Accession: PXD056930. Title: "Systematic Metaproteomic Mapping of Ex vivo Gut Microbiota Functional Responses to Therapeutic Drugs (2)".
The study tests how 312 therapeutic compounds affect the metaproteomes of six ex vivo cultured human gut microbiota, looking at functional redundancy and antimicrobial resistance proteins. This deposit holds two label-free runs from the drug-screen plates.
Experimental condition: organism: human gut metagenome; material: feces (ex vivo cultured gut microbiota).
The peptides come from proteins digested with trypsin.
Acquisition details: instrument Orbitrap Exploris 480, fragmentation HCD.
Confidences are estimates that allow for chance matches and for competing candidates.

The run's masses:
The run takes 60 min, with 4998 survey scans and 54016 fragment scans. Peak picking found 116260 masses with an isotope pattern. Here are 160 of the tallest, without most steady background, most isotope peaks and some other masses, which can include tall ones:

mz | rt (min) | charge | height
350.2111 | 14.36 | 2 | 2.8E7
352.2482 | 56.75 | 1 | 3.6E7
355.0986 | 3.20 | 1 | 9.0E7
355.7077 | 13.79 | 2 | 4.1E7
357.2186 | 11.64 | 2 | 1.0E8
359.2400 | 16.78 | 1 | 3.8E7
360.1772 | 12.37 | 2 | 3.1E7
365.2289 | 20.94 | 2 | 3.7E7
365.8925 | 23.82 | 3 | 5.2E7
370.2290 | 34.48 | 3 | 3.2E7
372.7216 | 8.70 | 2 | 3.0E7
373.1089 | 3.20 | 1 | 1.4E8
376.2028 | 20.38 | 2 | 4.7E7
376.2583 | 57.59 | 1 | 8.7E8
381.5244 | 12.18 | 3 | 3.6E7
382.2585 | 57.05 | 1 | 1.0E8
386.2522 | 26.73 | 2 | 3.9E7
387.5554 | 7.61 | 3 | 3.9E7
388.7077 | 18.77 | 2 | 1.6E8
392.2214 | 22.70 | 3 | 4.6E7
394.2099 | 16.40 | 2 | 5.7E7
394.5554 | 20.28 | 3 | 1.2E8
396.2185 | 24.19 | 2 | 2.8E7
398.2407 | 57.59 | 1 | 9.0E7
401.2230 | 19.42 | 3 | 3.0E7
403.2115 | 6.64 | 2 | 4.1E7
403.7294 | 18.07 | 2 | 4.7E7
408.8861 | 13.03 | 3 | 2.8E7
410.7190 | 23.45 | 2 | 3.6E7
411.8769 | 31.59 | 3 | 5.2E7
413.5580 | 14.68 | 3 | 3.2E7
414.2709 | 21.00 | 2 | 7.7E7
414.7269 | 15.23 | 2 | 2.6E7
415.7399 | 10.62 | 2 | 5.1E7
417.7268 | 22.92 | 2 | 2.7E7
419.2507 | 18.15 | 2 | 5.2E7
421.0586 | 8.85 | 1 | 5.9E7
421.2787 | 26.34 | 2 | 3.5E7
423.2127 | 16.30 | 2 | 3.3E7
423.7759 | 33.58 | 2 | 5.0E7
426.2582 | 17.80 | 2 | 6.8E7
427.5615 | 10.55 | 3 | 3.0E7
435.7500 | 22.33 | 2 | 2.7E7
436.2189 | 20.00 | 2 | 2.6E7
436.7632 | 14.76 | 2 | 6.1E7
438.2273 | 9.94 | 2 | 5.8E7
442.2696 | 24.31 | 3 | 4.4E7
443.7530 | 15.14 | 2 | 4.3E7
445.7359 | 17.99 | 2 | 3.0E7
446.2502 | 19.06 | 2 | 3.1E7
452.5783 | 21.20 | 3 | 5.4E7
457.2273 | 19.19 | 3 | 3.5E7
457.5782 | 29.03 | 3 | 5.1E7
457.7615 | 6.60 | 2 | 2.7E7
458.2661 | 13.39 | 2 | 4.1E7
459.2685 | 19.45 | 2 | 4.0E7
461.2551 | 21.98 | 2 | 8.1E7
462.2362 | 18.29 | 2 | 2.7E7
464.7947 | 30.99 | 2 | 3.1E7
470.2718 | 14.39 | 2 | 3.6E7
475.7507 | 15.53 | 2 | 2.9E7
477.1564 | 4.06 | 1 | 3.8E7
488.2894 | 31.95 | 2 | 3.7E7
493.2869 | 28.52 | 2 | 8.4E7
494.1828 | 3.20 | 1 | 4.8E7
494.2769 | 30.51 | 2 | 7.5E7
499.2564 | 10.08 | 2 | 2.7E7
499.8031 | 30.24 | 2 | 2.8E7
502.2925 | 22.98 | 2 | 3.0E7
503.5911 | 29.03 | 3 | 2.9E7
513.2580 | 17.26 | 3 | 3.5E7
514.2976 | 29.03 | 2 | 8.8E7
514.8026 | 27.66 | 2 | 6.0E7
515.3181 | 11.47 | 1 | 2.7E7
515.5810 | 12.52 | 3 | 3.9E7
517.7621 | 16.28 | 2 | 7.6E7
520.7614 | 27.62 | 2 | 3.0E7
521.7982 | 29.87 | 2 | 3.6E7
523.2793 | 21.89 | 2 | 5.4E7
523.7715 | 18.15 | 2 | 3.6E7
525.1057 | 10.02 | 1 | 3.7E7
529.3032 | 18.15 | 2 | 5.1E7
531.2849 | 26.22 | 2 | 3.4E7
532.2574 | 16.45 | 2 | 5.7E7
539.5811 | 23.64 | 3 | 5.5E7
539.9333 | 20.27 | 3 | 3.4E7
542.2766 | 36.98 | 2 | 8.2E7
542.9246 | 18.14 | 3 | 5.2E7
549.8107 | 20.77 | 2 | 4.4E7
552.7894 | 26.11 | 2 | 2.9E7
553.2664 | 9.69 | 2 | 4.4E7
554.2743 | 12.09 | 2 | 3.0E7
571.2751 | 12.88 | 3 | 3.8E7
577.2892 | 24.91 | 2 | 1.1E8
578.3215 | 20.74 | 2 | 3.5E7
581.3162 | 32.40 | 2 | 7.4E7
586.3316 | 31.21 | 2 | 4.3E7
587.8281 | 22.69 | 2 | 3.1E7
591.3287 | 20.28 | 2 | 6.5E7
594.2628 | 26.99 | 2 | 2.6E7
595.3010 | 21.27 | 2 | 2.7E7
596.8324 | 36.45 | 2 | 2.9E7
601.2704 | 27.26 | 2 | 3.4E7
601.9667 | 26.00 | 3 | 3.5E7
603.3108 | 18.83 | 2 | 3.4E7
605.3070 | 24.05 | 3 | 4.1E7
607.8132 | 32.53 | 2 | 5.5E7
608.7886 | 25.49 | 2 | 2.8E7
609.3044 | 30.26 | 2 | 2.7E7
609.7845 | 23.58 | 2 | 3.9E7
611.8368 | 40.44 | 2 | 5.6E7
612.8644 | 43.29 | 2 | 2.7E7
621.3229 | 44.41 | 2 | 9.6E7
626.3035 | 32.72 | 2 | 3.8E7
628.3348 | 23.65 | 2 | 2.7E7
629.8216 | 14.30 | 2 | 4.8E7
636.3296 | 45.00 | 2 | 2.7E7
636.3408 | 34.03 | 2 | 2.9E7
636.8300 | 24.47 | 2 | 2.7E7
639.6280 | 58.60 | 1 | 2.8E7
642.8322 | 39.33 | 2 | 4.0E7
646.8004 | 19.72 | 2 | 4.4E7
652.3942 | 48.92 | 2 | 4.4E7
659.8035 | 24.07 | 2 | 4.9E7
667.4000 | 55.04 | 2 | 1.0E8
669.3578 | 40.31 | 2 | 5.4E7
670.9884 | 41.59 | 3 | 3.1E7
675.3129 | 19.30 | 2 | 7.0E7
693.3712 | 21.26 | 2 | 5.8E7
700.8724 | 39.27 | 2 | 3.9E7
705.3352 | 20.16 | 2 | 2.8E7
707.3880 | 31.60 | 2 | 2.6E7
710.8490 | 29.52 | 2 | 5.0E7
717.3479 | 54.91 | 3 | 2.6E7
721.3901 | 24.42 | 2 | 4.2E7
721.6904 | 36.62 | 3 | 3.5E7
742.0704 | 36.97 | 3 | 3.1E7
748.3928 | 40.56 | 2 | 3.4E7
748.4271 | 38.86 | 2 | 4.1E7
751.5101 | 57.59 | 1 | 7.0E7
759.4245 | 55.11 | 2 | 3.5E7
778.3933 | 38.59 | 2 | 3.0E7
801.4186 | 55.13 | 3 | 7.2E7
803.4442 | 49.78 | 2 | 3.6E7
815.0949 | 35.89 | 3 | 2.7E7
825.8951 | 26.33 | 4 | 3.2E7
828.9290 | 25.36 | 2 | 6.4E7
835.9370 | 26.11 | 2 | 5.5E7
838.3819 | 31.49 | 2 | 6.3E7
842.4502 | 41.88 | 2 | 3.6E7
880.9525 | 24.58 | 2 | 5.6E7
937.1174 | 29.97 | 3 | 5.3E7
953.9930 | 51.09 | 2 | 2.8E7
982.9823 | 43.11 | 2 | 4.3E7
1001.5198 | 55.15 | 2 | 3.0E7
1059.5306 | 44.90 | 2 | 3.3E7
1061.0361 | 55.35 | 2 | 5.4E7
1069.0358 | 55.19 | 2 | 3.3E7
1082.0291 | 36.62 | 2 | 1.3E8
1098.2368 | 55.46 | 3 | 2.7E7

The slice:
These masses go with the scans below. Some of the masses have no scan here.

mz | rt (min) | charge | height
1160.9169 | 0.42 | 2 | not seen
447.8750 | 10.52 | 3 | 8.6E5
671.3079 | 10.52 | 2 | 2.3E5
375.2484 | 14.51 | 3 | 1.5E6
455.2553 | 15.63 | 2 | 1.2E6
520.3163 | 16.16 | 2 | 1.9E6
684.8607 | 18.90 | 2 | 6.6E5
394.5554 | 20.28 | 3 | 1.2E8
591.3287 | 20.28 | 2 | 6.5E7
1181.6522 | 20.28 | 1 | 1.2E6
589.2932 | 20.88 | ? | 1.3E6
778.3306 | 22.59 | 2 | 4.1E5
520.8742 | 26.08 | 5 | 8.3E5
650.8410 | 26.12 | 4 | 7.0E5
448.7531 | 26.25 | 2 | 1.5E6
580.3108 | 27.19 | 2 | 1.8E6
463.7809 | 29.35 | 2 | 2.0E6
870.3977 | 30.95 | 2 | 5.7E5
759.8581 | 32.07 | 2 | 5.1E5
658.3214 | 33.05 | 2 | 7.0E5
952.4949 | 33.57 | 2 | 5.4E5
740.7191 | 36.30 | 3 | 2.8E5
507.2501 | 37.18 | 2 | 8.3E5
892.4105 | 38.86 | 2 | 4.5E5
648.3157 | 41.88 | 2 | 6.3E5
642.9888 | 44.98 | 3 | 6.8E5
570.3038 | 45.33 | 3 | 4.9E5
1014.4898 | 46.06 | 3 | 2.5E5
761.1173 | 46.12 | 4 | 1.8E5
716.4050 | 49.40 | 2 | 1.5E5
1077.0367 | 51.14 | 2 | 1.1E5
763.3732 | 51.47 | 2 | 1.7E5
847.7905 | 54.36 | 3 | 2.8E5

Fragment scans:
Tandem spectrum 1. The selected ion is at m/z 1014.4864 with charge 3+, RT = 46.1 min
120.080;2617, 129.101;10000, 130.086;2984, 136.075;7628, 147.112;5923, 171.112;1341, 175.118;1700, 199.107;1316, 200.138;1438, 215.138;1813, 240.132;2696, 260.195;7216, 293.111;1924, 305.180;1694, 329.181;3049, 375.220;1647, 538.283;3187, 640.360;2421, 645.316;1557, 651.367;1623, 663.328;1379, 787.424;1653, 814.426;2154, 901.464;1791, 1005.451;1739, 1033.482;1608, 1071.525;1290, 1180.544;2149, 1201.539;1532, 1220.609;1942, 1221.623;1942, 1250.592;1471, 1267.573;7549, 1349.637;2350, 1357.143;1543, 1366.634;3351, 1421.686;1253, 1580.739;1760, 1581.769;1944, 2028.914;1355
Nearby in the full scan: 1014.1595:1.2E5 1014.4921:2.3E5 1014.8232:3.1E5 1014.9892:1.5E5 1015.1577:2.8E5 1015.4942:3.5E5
Assignment: KEAPTIFNIGSTSDC(cam)AEYDKYIYDLK (confidence 99%)
Peak identities:
ion	m/z
y1	147.112
y2	260.195
y3	375.220
y4	538.283
y5	651.367
y6	814.426
y9	1220.609
y10	1349.637
y12	1580.739
y20²⁺	1201.539
y23²⁺	1357.143
b3	329.181
b6	640.360
b7	787.424
b8	901.464
y1-H2O	129.101
y1-NH3	130.086
y17-H2O²⁺	1005.451
b2-H2O	240.132
internal IG	171.112
internal PT	199.107
internal TI	215.138
internal EY	293.111
F immonium	120.080
Y immonium	136.075
Likely co-fragmented peptide: GVYETLVSFDENQELTGK, 2+, precursor 1015.00. Ions: y3 305.180, b6 663.328, y10 1180.544, y11 1267.573, y12 1366.634

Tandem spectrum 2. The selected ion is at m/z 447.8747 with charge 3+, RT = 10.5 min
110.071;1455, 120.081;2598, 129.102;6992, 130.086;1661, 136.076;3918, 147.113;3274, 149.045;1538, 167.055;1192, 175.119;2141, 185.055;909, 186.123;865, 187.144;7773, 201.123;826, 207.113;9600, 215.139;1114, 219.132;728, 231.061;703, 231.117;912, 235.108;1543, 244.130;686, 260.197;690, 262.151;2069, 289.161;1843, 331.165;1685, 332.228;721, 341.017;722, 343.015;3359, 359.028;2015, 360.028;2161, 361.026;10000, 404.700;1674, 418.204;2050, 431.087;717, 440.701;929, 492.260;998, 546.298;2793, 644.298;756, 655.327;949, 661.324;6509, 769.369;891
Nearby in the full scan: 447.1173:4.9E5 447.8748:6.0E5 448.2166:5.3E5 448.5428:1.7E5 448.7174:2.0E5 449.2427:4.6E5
Assignment: TIDDQNYC(cam)GKK (confidence 99%)
Peak identities:
ion	m/z
y1	147.113
y3	332.228
y4	492.260
y5	655.327
y6	769.369
b2	215.139
y1-H2O	129.102
y1-NH3	130.086
y7-NH3²⁺	440.701
a2	187.144
Y immonium	136.076

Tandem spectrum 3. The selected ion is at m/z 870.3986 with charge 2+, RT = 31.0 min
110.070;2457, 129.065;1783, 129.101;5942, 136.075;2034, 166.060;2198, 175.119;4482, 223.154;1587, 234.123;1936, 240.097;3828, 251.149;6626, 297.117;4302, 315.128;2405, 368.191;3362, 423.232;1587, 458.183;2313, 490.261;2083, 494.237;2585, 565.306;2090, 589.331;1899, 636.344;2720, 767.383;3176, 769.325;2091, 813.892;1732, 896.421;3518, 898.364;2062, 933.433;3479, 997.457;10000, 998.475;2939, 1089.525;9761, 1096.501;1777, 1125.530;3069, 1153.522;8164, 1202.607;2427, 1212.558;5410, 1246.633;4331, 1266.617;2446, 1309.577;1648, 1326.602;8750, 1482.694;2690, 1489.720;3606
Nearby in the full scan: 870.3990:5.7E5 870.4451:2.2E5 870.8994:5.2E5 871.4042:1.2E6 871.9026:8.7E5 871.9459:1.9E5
Assignment: EQGVNSQTEMAAAFTR (confidence 90%)
Peak identities:
ion	m/z
y1	175.119
y3	423.232
y5	565.306
y6	636.344
y7	767.383
y8	896.421
y10	1125.530
y11	1212.558
y12	1326.602
y14	1482.694
b3	315.128
y12-NH3	1309.577
b2-H2O	240.097
b3-H2O	297.117

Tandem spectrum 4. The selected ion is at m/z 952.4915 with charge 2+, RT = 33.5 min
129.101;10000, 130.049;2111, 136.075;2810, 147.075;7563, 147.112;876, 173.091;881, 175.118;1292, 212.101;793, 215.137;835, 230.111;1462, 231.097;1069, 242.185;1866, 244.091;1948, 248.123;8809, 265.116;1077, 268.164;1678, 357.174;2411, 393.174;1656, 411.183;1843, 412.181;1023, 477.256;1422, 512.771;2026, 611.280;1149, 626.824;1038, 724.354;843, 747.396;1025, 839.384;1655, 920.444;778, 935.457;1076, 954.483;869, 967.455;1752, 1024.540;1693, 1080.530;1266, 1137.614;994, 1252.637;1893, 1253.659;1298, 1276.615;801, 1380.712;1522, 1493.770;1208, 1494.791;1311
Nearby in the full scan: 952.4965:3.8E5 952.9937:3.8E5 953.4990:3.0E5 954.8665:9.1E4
Assignment: ATLKPEGQQALDQLYTQ (confidence 99%)
Peak identities:
ion	m/z
y1	147.075
y2	248.123
y3	411.183
b2	173.091
b9²⁺	477.256
b10	1024.540
b10²⁺	512.771
b11	1137.614
b12	1252.637
b12²⁺	626.824
b13	1380.712
b14	1493.770
b14²⁺	747.396
y1-NH3	130.049
y2-H2O	230.111
y2-NH3	231.097
y3-H2O	393.174
b3-H2O	268.164
internal TL	215.137
internal LK	242.185
internal DQ	244.091
internal YT	265.116
internal LDQ	357.174
internal PEGQ	412.181
Y immonium	136.075

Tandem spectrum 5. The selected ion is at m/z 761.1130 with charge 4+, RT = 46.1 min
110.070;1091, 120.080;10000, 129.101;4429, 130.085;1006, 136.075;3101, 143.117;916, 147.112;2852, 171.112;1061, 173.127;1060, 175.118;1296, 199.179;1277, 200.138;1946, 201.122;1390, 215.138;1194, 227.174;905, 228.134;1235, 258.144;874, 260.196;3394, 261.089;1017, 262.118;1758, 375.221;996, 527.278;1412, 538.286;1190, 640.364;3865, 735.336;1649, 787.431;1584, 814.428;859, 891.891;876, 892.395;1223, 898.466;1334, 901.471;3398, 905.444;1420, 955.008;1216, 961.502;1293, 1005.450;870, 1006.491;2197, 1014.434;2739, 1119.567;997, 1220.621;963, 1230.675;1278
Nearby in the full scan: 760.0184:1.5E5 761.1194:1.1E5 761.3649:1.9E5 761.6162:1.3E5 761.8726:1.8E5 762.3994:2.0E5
The same neutral mass as scan 1, at another charge and at about the same time. Shared peaks include scan 1's b7, b8, y1, y2, y3, y4, y6 and y9.
Assignment: KEAPTIFNIGSTSDC(cam)AEYDKYIYDLK (confidence 99%)
Peak identities:
ion	m/z
y1	147.112
y2	260.196
y3	375.221
y4	538.286
y6	814.428
y9	1220.621
y14²⁺	891.891
y17²⁺	1014.434
b2	258.144
b5	527.278
b6	640.364
b7	787.431
b8	901.471
y1-H2O	129.101
y1-NH3	130.085
y17-H2O²⁺	1005.450
internal IG-CO	143.117
internal IG	171.112
internal NI-CO	200.138
internal TI	215.138
internal NI	228.134
internal FN	262.118
F immonium	120.080
Y immonium	136.075
y14²⁺+i	892.395

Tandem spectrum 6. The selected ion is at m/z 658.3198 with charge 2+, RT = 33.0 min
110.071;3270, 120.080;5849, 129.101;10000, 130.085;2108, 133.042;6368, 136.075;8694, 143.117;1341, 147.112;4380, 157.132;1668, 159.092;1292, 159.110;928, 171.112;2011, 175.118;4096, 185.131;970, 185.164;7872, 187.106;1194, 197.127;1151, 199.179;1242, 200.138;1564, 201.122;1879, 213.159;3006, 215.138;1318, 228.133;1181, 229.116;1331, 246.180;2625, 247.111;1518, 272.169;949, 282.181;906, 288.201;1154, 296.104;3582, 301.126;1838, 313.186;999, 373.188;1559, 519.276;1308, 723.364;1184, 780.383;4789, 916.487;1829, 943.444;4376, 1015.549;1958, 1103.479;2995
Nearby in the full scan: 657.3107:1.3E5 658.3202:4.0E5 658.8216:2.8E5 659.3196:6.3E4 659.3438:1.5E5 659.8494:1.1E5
Assignment: VLC(cam)YGGFSADVK (confidence 99%)
Peak identities:
ion	m/z
y1	147.112
y2	246.180
y5	519.276
y7	723.364
y8	780.383
y9	943.444
y10	1103.479
b2	213.159
b3	373.188
y1-H2O	129.101
y1-NH3	130.085
a2	185.164
F immonium	120.080
C(cam) immonium	133.042
Y immonium	136.075

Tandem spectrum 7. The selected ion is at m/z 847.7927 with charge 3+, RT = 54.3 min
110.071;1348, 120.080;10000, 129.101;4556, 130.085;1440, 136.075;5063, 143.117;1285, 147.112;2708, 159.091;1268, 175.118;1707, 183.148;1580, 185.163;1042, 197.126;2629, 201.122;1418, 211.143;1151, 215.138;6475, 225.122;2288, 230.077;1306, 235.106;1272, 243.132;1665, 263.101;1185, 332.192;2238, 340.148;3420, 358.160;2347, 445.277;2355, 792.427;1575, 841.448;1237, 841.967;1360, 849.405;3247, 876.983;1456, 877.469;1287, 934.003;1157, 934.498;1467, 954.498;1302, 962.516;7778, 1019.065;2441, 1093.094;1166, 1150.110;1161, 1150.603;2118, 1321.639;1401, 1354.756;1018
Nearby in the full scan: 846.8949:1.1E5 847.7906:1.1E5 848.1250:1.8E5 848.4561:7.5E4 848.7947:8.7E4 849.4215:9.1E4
Assignment: EIDFLGNAVNNPERPFVAILGGAK (confidence 90%)
Peak identities:
ion	m/z
y1	147.112
y4	332.192
y5	445.277
y17²⁺	876.983
y18²⁺	934.003
y19²⁺	962.516
y20²⁺	1019.065
y22²⁺	1150.110
b2	243.132
b3	358.160
y1-H2O	129.101
y1-NH3	130.085
y2-NH3	201.122
b2-H2O	225.122
b3-H2O	340.148
a2	215.138
internal DF-CO	235.106
internal DF	263.101
F immonium	120.080
y18²⁺+i	934.498
y22²⁺+i	1150.603

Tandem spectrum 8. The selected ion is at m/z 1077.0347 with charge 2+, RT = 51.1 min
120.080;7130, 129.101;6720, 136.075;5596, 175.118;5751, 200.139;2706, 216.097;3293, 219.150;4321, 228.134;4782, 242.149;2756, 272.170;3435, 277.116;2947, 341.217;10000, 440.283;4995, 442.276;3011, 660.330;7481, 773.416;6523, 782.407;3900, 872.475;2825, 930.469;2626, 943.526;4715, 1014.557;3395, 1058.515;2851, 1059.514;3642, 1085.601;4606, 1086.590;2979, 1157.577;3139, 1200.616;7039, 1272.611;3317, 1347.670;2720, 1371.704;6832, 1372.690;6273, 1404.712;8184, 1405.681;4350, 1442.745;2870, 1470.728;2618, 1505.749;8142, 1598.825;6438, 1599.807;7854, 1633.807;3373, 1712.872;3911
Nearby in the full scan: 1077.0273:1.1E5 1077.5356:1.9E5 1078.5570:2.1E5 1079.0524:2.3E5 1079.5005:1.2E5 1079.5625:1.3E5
Assignment: VFEGSGATGFDAAAVIGADLER (confidence 99%)
Peak identities:
ion	m/z
y1	175.118
y6	660.330
y7	773.416
y8	872.475
y9	943.526
y10	1014.557
y11	1085.601
y12	1200.616
y13	1347.670
y14	1404.712
y15	1505.749
y17	1633.807
a2	219.150
internal SGA	216.097
internal AAV	242.149
internal FE	277.116
internal AVIG	341.217
F immonium	120.080

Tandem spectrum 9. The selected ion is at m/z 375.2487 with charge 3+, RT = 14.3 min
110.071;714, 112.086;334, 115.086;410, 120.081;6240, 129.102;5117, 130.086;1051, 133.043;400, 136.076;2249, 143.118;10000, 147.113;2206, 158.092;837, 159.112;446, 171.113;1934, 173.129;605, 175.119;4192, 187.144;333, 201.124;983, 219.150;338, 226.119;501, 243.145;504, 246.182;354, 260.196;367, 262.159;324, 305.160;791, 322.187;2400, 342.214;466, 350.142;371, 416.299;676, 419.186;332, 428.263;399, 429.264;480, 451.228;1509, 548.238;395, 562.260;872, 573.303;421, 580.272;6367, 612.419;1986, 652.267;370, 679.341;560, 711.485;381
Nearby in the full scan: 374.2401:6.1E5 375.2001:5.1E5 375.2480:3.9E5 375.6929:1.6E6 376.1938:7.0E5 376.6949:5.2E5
Assignment: AVNKVPVLKR (confidence 98%)
Peak identities:
ion	m/z
y1	175.119
y3	416.299
y5	612.419
y6	711.485
b2	171.113
y1-NH3	158.092
a2	143.118
internal VNK	342.214
R-NH3 immonium	112.086

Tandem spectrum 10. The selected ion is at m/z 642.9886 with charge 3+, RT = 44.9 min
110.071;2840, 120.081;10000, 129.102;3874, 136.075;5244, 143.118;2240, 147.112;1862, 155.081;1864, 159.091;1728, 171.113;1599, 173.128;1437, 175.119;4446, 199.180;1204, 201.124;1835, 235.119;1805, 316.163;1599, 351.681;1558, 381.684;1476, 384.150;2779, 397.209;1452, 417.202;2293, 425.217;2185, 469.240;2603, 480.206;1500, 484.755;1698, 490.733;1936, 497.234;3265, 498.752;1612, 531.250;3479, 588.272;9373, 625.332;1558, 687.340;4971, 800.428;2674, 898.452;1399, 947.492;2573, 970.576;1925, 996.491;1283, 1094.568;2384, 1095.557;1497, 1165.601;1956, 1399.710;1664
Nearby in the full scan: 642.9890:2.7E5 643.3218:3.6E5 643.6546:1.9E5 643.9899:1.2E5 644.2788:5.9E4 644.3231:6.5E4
Assignment: MPGIEPHAFFLVGPSGDR (confidence 99%)
Peak identities:
ion	m/z
y1	175.119
y5	531.250
y6	588.272
y7	687.340
y8	800.428
y9	947.492
y10	1094.568
y11	1165.601
y13	1399.710
y17²⁺	898.452
b7²⁺	381.684
b8²⁺	417.202
b9²⁺	490.733
internal GI-CO	143.118
internal PG	155.081
internal GI	171.113
internal PH	235.119
internal PGIE	397.209
H immonium	110.071
F immonium	120.081

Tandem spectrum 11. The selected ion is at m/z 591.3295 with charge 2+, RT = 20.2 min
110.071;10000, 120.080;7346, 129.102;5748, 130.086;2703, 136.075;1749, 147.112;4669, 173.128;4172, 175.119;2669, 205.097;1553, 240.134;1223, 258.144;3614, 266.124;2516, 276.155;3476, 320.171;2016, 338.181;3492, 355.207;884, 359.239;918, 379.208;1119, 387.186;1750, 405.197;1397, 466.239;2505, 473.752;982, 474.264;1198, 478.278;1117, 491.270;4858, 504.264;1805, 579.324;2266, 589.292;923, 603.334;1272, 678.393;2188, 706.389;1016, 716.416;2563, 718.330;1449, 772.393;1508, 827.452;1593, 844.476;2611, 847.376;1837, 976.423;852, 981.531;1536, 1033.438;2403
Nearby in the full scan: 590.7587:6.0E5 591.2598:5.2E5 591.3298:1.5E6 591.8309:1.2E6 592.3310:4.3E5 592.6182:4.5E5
Assignment: SLHQLVVEEK (confidence 99%)
Peak identities:
ion	m/z
y1	147.112
y2	276.155
y3	405.197
y4	504.264
y5	603.334
y6	716.416
y7	844.476
y8	981.531
y8²⁺	491.270
b3	338.181
b4	466.239
b5	579.324
b6	678.393
y1-H2O	129.102
y1-NH3	130.086
y2-H2O	258.144
y3-H2O	387.186
y7-NH3	827.452
b3-H2O	320.171
a2	173.128
internal HQ	266.124
internal LHQ	379.208
internal HQLV	478.278
H immonium	110.071
Likely co-fragmented peptide: FGEEEDDIAR, 2+, precursor 590.76. Ions: y1 175.119, b2 205.097, y3 359.239, y4 474.264, y5 589.292, y6 718.330, y7 847.376, y8 976.423, y9 1033.438

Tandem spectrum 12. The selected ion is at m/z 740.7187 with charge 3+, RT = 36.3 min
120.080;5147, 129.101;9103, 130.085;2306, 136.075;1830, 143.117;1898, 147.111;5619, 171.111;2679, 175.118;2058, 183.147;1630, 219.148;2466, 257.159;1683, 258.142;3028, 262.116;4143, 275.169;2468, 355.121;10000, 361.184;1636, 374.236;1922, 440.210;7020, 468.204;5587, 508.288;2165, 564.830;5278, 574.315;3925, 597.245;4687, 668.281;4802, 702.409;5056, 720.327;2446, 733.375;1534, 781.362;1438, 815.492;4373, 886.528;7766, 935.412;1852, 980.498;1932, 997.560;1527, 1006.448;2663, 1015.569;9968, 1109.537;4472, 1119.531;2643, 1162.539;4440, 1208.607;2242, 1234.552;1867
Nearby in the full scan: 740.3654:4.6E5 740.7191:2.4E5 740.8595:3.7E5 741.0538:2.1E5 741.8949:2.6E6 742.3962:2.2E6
Assignment: FLIEANGTIDSIDEWGKRR (confidence 45%)
Peak identities:
ion	m/z
y1	175.118
y5	702.409
y17²⁺	980.498
b3	374.236
b5	574.315
F immonium	120.080

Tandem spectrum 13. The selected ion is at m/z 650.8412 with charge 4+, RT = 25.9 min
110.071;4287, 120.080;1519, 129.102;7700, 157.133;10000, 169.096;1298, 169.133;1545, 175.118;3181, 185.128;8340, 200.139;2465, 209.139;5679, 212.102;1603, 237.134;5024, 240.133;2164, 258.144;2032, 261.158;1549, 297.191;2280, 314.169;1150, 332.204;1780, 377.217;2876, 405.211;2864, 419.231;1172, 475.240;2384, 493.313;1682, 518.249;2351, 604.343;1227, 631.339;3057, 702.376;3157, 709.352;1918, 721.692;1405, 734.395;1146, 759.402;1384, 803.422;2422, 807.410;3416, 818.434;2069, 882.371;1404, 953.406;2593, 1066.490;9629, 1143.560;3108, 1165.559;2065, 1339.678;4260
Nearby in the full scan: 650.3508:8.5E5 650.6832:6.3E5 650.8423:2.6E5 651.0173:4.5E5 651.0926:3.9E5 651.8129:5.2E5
Assignment: IPNLPHESVPVGKDESENVEVRR (confidence 60%)
Peak identities:
ion	m/z
y1	175.118
y12²⁺	709.352
y14²⁺	807.410
y19³⁺	721.692
a3	297.191
H immonium	110.071
Likely co-fragmented peptide: ALEPAKPVPDQTALVEDR, 3+, precursor 650.35. Ions: b2 185.128, b3 314.169, y5 631.339, y6 702.376, y7 803.422, y10 1143.560, y12 1339.678

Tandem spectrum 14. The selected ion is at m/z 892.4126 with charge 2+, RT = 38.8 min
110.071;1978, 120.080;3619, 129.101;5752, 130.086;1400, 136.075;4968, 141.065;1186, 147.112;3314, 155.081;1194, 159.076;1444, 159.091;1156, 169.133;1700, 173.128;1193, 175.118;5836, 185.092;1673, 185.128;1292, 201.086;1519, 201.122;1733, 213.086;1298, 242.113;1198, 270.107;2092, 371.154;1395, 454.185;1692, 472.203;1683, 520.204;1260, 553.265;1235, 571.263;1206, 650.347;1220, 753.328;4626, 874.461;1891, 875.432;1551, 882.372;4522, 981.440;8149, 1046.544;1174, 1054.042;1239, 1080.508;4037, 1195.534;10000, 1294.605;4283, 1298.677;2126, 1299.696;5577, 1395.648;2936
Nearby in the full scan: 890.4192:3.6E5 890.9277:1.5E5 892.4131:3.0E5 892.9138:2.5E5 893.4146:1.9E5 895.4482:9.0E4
Assignment: GTETTVDVVEGMQFDR (confidence 99%)
Peak identities:
ion	m/z
y1	175.118
y6	753.328
y7	882.372
y8	981.440
y9	1080.508
y10	1195.534
y11	1294.605
y12	1395.648
b2	159.076
b2-H2O	141.065
b3-H2O	270.107
b4-H2O	371.154
b5-H2O	472.203
b6-H2O	571.263
internal TV-CO	173.128
internal TV	201.122
F immonium	120.080

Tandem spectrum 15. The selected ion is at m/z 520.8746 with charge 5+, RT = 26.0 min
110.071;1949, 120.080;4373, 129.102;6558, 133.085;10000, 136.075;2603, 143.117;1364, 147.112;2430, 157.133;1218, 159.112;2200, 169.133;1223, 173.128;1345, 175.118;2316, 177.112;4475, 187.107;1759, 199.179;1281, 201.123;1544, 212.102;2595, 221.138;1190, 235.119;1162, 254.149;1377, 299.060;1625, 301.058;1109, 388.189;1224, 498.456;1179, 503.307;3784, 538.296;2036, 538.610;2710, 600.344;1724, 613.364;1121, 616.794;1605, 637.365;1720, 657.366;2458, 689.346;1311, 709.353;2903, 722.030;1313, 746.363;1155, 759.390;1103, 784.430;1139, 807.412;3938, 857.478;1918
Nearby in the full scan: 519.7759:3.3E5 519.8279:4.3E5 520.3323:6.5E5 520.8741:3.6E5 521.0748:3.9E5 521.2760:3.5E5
Assignment: IPNLPHESVPVGKDESENVEVRR (confidence 90%)
Peak identities:
ion	m/z
y1	175.118
y10²⁺	616.794
y12²⁺	709.353
y14²⁺	807.412
y14³⁺	538.610
y18³⁺	689.346
y20³⁺	759.390
H immonium	110.071

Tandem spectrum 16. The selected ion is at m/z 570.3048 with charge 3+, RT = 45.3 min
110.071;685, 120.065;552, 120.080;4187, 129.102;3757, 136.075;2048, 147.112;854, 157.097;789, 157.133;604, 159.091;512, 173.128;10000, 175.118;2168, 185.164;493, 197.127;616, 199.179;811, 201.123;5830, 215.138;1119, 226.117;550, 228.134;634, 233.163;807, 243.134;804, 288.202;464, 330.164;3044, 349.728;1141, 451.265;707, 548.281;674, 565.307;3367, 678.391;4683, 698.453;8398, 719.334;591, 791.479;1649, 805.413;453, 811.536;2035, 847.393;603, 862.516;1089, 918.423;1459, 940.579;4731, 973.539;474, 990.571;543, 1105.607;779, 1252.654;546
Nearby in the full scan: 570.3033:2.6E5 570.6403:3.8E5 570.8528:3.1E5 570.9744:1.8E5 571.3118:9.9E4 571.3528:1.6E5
Assignment: VGGDKFDQAIINYIR (confidence 99%)
Peak identities:
ion	m/z
y1	175.118
y2	288.202
y3	451.265
y4	565.307
y5	678.391
y6	791.479
y7	862.516
y8	990.571
y9	1105.607
y10	1252.654
y14²⁺	805.413
b2	157.097
b7	719.334
b8	847.393
b9	918.423
y4-NH3	548.281
y8-NH3	973.539
a2	129.102
internal IN	228.134
F immonium	120.080
Y immonium	136.075

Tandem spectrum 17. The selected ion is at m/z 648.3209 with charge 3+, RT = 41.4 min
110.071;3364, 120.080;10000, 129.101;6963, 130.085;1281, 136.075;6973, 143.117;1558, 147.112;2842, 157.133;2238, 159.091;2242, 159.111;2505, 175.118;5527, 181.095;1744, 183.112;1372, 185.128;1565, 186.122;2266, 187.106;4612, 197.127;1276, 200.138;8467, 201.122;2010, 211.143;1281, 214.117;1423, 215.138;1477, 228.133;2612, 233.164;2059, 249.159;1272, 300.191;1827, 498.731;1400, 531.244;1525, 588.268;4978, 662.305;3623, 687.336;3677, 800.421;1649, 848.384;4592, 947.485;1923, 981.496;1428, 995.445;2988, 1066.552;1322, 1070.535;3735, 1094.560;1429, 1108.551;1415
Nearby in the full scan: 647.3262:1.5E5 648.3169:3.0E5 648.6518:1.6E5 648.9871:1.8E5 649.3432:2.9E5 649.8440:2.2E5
Against scan 10, this peptide measures about 16.00 Da heavier. The peaks in common include that scan's y1, y5, y6, y7, y8, y9 and y10. Shifted by that mass, divided by the ion's charge: scan 10's b9²⁺ to 498.731.
Assignment: M(ox)PGIEPHAFFLVGPSGDR (confidence 90%)
Peak identities:
ion	m/z
y1	175.118
y5	531.244
y6	588.268
y7	687.336
y8	800.421
y9	947.485
y10	1094.560
b9²⁺	498.731
b2-CH4SO	181.095
H immonium	110.071
F immonium	120.080

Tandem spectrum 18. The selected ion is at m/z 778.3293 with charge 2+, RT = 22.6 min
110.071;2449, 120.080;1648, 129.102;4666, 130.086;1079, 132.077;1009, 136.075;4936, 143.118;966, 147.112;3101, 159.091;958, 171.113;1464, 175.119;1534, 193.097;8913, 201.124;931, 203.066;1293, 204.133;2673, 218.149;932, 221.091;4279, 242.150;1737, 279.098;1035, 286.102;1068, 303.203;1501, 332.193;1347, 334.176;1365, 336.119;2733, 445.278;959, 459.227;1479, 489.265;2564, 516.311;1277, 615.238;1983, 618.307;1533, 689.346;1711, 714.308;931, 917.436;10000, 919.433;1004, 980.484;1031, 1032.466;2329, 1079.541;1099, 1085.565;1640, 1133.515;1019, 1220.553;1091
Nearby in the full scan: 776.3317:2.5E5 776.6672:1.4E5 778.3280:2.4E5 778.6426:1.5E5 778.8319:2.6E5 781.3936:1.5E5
Assignment: GYDSTDPMAEGEVGK (confidence 99%)
Peak identities:
ion	m/z
y1	147.112
y2	204.133
y3	303.203
y5	489.265
y6	618.307
y7	689.346
y9	917.436
y9²⁺	459.227
y10	1032.466
y11	1133.515
y12	1220.553
b2	221.091
b3	336.119
y1-H2O	129.102
y1-NH3	130.086
a2	193.097
internal DS	203.066
internal YD	279.098
Y immonium	136.075

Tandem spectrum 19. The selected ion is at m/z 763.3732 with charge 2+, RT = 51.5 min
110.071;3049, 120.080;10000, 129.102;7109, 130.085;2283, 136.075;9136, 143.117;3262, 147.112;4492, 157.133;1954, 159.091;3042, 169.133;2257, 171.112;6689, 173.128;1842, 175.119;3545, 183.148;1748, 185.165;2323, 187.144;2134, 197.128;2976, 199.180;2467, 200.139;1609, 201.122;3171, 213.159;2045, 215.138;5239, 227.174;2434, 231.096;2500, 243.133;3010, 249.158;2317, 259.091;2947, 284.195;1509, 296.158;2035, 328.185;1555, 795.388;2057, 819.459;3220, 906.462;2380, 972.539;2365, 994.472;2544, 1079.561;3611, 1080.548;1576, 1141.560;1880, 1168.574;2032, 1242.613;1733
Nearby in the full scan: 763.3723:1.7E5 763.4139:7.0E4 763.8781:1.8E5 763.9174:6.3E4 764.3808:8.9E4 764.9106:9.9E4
Assignment: ELAAFAQFASDLDK (confidence 90%)
Peak identities:
ion	m/z
y1	147.112
y7	795.388
y9	994.472
y10	1141.560
b2	243.133
y1-H2O	129.102
y1-NH3	130.085
b3-H2O	296.158
a2	215.138
F immonium	120.080

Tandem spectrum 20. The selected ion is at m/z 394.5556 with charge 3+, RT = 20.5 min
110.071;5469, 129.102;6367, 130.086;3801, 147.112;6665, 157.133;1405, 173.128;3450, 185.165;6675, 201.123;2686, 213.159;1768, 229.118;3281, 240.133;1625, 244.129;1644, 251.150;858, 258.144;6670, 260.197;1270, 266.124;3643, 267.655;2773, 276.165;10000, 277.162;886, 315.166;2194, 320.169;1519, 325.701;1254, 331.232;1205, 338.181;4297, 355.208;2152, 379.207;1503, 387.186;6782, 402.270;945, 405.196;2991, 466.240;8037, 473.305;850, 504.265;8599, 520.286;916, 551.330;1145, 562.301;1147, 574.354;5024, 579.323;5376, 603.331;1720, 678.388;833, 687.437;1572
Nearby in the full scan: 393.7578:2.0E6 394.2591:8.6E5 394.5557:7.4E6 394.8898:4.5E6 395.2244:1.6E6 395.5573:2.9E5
Same neutral mass as scan 11, in a different charge state and at about the same time. Recurring here: scan 11's b3, b4, b5, b6, y1, y3, y4 and y5.
Assignment: SLHQLVVEEK (confidence 99%)
Peak identities:
ion	m/z
y1	147.112
y3	405.196
y4	504.265
y5	603.331
b2	201.123
b3	338.181
b4	466.240
b5	579.323
b6	678.388
y1-H2O	129.102
y1-NH3	130.086
y2-H2O	258.144
y3-H2O	387.186
b3-H2O	320.169
b5-NH3	562.301
a2	173.128
a5	551.330
internal LV-CO	185.165
internal LV	213.159
internal VE	229.118
internal LH	251.150
internal HQ	266.124
internal LHQ	379.207
H immonium	110.071

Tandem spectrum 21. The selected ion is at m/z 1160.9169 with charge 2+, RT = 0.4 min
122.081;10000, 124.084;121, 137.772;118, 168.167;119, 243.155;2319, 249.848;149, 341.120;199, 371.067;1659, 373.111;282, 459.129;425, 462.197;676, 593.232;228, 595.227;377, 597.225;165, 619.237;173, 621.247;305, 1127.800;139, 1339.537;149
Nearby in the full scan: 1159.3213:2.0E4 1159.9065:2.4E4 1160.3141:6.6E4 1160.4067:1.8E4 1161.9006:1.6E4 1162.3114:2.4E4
Assignment: unknown

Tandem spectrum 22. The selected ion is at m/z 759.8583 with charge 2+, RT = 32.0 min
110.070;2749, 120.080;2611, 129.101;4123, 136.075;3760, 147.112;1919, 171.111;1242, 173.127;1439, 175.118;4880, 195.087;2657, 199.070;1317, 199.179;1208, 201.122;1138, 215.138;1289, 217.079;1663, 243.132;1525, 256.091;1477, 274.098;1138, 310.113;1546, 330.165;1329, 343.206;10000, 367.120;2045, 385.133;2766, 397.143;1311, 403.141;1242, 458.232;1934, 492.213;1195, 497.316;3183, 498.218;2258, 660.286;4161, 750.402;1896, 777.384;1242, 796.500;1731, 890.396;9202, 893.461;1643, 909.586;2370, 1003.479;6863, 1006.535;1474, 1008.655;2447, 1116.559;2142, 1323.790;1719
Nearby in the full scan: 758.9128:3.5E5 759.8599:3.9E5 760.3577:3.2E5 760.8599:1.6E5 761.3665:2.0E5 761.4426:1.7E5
Assignment: EGSELLMVSDDPAR (confidence 98%)
Peak identities:
ion	m/z
y1	175.118
y3	343.206
y4	458.232
y6	660.286
y8	890.396
y9	1003.479
y10	1116.559
b3	274.098
b4	403.141
b3-H2O	256.091
b4-H2O	385.133
b5-H2O	498.218
internal SE-H2O	199.070
internal EL-CO	215.138
internal SE	217.079
internal EL	243.132
internal SEL	330.165

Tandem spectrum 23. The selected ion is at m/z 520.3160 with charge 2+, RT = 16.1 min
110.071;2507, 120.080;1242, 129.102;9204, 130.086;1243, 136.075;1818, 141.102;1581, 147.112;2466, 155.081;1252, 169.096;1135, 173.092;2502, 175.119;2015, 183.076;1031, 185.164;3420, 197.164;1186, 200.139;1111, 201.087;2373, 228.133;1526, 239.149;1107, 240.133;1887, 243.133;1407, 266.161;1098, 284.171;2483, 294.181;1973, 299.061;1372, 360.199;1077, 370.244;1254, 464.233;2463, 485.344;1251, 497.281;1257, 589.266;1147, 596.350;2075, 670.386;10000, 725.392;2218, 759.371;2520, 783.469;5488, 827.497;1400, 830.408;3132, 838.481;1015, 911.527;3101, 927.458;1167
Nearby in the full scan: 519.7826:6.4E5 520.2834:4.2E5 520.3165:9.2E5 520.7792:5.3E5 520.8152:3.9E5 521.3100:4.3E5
Assignment: KQLPEVVAR (confidence 99%)
Peak identities:
ion	m/z
y1	175.119
y6	670.386
y7	783.469
y8	911.527
b3	370.244
b2-H2O	239.149
b2-NH3	240.133
Likely co-fragmented peptide: IPAGINDGQR, 2+, precursor 520.78. Ions: y3 360.199, y5 589.266, y7 759.371, y8 830.408, y9 927.458

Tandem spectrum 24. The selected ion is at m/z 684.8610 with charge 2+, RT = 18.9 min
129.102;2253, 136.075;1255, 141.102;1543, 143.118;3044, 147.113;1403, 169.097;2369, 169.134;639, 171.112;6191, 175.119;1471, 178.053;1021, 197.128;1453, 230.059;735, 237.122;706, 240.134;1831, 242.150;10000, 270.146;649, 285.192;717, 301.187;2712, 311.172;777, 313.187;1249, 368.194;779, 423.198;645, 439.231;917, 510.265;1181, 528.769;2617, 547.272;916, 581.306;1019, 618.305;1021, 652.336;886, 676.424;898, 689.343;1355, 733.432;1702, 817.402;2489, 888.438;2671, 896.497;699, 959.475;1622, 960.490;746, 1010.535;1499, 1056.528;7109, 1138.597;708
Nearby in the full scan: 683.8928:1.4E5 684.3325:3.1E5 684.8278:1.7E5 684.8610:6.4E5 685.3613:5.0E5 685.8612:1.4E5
Assignment: AVAAPAAGAAAAAEEK (confidence 99%)
Peak identities:
ion	m/z
y1	147.113
y5	547.272
y6	618.305
y7	689.343
y9	817.402
y10	888.438
y11	959.475
y12	1056.528
y12²⁺	528.769
b2	171.112
b3	242.150
b4	313.187
y1-H2O	129.102
a2	143.118
a4	285.192
internal AP-CO	141.102
internal AP	169.097
internal AAP	240.134
internal AAPA	311.172
internal PAAGA	368.194
internal PAAGAA	439.231

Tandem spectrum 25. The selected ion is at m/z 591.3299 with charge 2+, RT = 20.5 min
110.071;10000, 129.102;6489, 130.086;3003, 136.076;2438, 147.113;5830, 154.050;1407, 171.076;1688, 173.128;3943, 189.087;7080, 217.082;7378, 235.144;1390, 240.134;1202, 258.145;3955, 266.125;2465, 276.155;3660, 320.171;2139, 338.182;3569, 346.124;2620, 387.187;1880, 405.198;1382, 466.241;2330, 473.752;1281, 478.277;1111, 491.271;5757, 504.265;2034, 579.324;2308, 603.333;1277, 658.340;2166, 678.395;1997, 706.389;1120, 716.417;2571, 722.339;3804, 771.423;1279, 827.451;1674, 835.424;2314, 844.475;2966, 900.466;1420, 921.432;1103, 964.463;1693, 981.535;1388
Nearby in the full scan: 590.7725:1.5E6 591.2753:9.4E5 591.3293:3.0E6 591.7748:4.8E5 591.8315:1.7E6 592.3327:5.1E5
Same neutral mass as scan 20, in a different charge state and at about the same time. Recurring here: that scan's b3, b4, b5, b6, y1, y3, y4 and y5.
Assignment: SLHQLVVEEK (confidence 99%)
Peak identities:
ion	m/z
y1	147.113
y2	276.155
y3	405.198
y4	504.265
y5	603.333
y6	716.417
y7	844.475
y8	981.535
y8²⁺	491.271
b3	338.182
b4	466.241
b5	579.324
b6	678.395
y1-H2O	129.102
y1-NH3	130.086
y2-H2O	258.145
y3-H2O	387.187
y7-NH3	827.451
b3-H2O	320.171
a2	173.128
internal HQ	266.125
internal HQLV	478.277
H immonium	110.071

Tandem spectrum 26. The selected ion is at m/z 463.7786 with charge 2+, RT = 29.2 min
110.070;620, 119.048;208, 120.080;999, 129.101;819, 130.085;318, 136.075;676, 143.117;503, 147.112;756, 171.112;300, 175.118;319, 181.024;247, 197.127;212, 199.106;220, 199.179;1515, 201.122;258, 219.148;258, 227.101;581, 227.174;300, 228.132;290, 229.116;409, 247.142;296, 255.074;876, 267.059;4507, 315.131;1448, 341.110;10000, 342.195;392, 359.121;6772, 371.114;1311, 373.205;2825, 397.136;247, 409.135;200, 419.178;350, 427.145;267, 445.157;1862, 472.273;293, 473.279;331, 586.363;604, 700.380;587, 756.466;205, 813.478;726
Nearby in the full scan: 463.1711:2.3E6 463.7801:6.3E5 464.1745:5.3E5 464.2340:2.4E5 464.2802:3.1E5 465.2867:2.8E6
Assignment: ILDIVPEK (confidence 90%)
Peak identities:
ion	m/z
y1	147.112
y3	373.205
y4	472.273
y6	700.380
b2	227.174
b3	342.195
y1-H2O	129.101
y1-NH3	130.085
a2	199.179

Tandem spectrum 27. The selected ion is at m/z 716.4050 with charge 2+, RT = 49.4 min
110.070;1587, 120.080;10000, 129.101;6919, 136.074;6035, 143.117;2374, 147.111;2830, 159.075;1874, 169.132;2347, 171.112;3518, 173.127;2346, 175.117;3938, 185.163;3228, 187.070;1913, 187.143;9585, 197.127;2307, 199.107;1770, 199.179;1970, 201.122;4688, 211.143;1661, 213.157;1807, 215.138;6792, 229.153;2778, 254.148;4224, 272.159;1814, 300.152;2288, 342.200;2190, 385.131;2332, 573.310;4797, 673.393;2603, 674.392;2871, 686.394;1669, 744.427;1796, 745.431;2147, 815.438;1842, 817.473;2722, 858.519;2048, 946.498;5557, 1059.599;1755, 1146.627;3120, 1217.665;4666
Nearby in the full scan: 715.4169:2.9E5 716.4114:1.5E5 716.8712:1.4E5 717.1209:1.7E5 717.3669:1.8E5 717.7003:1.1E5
Assignment: TLASLESELVTIR (confidence 90%)
Peak identities:
ion	m/z
y1	175.117
y7	817.473
y9	1059.599
y10	1146.627
y11	1217.665
b2	215.138
b2-H2O	197.127
a2	187.143
internal LAS-H2O	254.148
internal LAS	272.159
internal ELV	342.200

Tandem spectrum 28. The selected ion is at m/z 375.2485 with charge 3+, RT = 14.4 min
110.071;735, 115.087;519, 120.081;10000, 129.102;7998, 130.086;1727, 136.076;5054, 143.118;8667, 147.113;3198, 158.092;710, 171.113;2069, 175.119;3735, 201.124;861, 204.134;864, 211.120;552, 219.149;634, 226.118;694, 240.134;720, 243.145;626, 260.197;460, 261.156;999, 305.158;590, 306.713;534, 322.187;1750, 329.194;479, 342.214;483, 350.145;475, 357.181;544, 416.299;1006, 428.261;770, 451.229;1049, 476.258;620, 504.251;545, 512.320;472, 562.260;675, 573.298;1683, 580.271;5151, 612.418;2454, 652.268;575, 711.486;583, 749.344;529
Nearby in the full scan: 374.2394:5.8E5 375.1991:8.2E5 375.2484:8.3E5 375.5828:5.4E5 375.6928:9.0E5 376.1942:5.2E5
Same precursor as scan 9 and at about the same time. The peaks in common include scan 9's b2, y1, y3, y5 and y6.
Assignment: AVNKVPVLKR (confidence 99%)
Peak identities:
ion	m/z
y1	175.119
y3	416.299
y5	612.418
y5²⁺	306.713
y6	711.486
b2	171.113
b5	512.320
y1-NH3	158.092
a2	143.118
internal VNK	342.214

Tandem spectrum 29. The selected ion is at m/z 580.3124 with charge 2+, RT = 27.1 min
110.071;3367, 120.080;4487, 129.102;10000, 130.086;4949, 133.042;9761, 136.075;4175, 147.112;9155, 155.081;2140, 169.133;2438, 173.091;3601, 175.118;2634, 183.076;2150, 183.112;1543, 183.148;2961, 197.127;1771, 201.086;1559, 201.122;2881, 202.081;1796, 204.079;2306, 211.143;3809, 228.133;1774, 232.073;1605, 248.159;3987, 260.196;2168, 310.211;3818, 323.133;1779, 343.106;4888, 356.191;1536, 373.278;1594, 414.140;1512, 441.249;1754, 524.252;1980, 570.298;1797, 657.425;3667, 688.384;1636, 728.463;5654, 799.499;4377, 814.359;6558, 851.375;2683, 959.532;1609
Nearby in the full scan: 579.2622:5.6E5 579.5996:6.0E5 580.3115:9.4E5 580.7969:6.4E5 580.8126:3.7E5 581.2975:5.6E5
Assignment: EAC(cam)AAANVLLK (confidence 99%)
Peak identities:
ion	m/z
y1	147.112
y2	260.196
y3	373.278
y6	657.425
y7	728.463
y8	799.499
y9	959.532
b2	201.086
y1-H2O	129.102
y1-NH3	130.086
b2-H2O	183.076
b3-H2O	343.106
b4-H2O	414.140
a2	173.091
internal AANV	356.191
C(cam) immonium	133.042

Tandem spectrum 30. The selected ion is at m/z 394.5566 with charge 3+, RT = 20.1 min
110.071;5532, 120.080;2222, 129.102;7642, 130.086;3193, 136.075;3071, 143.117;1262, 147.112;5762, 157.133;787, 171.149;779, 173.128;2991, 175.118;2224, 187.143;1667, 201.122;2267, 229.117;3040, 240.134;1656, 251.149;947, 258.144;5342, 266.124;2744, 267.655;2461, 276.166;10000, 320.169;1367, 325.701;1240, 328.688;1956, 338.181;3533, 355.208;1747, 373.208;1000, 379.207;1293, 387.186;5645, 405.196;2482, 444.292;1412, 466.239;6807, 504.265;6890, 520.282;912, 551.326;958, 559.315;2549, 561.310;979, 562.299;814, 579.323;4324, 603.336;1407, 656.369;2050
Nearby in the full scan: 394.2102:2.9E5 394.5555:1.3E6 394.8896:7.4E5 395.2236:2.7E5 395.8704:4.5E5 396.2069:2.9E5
The same neutral mass as scan 25, at another charge and at about the same time. Recurring here: scan 25's b3, b4, b5, y1, y3, y4 and y5.
Assignment: SLHQLVVEEK (confidence 99%)
Peak identities:
ion	m/z
y1	147.112
y3	405.196
y4	504.265
y5	603.336
b2	201.122
b3	338.181
b4	466.239
b5	579.323
y1-H2O	129.102
y1-NH3	130.086
y2-H2O	258.144
y3-H2O	387.186
b3-H2O	320.169
b5-H2O	561.310
b5-NH3	562.299
a2	173.128
a5	551.326
internal VE	229.117
internal LH	251.149
internal HQ	266.124
internal LHQ	379.207
H immonium	110.071

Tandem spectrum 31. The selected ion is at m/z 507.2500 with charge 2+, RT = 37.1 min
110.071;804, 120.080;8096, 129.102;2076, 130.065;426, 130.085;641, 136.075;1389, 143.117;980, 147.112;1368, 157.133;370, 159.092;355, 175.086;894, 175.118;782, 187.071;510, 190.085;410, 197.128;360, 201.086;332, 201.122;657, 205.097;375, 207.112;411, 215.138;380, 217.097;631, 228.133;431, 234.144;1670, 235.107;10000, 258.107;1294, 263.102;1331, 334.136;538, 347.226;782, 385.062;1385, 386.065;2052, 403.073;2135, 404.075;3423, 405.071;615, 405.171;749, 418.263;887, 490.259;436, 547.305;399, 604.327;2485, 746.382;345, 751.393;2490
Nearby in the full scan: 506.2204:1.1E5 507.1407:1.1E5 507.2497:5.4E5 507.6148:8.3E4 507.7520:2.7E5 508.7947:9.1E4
Assignment: DFFGEALSK (confidence 99%)
Peak identities:
ion	m/z
y1	147.112
y2	234.144
y3	347.226
y4	418.263
y5	547.305
y6	604.327
y7	751.393
b2	263.102
y1-H2O	129.102
y1-NH3	130.085
y4-NH3²⁺	201.122
a2	235.107
internal GE	187.071
internal EA	201.086
internal FG	205.097
internal GEA	258.107
internal FGE	334.136
internal FGEA	405.171
F immonium	120.080

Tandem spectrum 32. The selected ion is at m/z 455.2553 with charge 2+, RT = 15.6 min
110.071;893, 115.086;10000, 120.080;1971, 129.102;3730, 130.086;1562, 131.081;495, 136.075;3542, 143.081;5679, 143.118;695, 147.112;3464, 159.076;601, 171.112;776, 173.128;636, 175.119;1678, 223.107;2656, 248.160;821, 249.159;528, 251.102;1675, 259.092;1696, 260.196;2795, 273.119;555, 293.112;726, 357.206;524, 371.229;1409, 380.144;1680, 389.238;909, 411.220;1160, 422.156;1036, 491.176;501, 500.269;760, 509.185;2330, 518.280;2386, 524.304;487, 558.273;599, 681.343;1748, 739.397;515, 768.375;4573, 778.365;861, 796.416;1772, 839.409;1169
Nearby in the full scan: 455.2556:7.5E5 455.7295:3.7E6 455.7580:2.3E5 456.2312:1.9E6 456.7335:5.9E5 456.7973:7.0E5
Assignment: LGSQIYTK (confidence 99%)
Peak identities:
ion	m/z
y1	147.112
y2	248.160
y3	411.220
y4	524.304
y6	739.397
y7	796.416
b2	171.112
y1-H2O	129.102
y1-NH3	130.086
a2	143.118
internal GSQ	273.119
Y immonium	136.075
Likely co-fragmented peptide: AASYEEIK, 2+, precursor 455.73. Ions: b2 143.081, y2 260.196, y3 389.238, y4 518.280, y5 681.343, y6 768.375, y7 839.409

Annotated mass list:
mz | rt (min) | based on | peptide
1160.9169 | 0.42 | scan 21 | not assigned
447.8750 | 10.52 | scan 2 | TIDDQNYC(cam)GKK
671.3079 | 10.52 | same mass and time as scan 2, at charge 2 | TIDDQNYC(cam)GKK
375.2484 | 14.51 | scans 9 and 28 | AVNKVPVLKR
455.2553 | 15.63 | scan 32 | LGSQIYTK
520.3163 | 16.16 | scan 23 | KQLPEVVAR
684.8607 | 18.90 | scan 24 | AVAAPAAGAAAAAEEK
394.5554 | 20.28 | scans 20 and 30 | SLHQLVVEEK
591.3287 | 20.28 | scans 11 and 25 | SLHQLVVEEK
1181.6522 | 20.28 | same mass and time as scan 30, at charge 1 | SLHQLVVEEK
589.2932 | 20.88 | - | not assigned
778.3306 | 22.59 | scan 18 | GYDSTDPMAEGEVGK
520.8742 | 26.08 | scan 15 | IPNLPHESVPVGKDESENVEVRR
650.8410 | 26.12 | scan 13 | IPNLPHESVPVGKDESENVEVRR (uncertain)
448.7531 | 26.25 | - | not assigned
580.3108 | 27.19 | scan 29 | EAC(cam)AAANVLLK
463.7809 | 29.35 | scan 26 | ILDIVPEK
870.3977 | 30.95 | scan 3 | EQGVNSQTEMAAAFTR
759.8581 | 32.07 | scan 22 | EGSELLMVSDDPAR
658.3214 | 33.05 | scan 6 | VLC(cam)YGGFSADVK
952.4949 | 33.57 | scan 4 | ATLKPEGQQALDQLYTQ
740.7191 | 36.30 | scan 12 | FLIEANGTIDSIDEWGKRR (only a guess)
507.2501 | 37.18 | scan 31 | DFFGEALSK
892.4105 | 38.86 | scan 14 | GTETTVDVVEGMQFDR
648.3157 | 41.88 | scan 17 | M(ox)PGIEPHAFFLVGPSGDR
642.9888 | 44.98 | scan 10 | MPGIEPHAFFLVGPSGDR
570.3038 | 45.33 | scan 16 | VGGDKFDQAIINYIR
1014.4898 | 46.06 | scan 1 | KEAPTIFNIGSTSDC(cam)AEYDKYIYDLK
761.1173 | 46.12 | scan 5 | KEAPTIFNIGSTSDC(cam)AEYDKYIYDLK
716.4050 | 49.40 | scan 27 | TLASLESELVTIR
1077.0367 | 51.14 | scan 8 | VFEGSGATGFDAAAVIGADLER
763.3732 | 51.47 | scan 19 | ELAAFAQFASDLDK
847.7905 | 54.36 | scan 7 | EIDFLGNAVNNPERPFVAILGGAK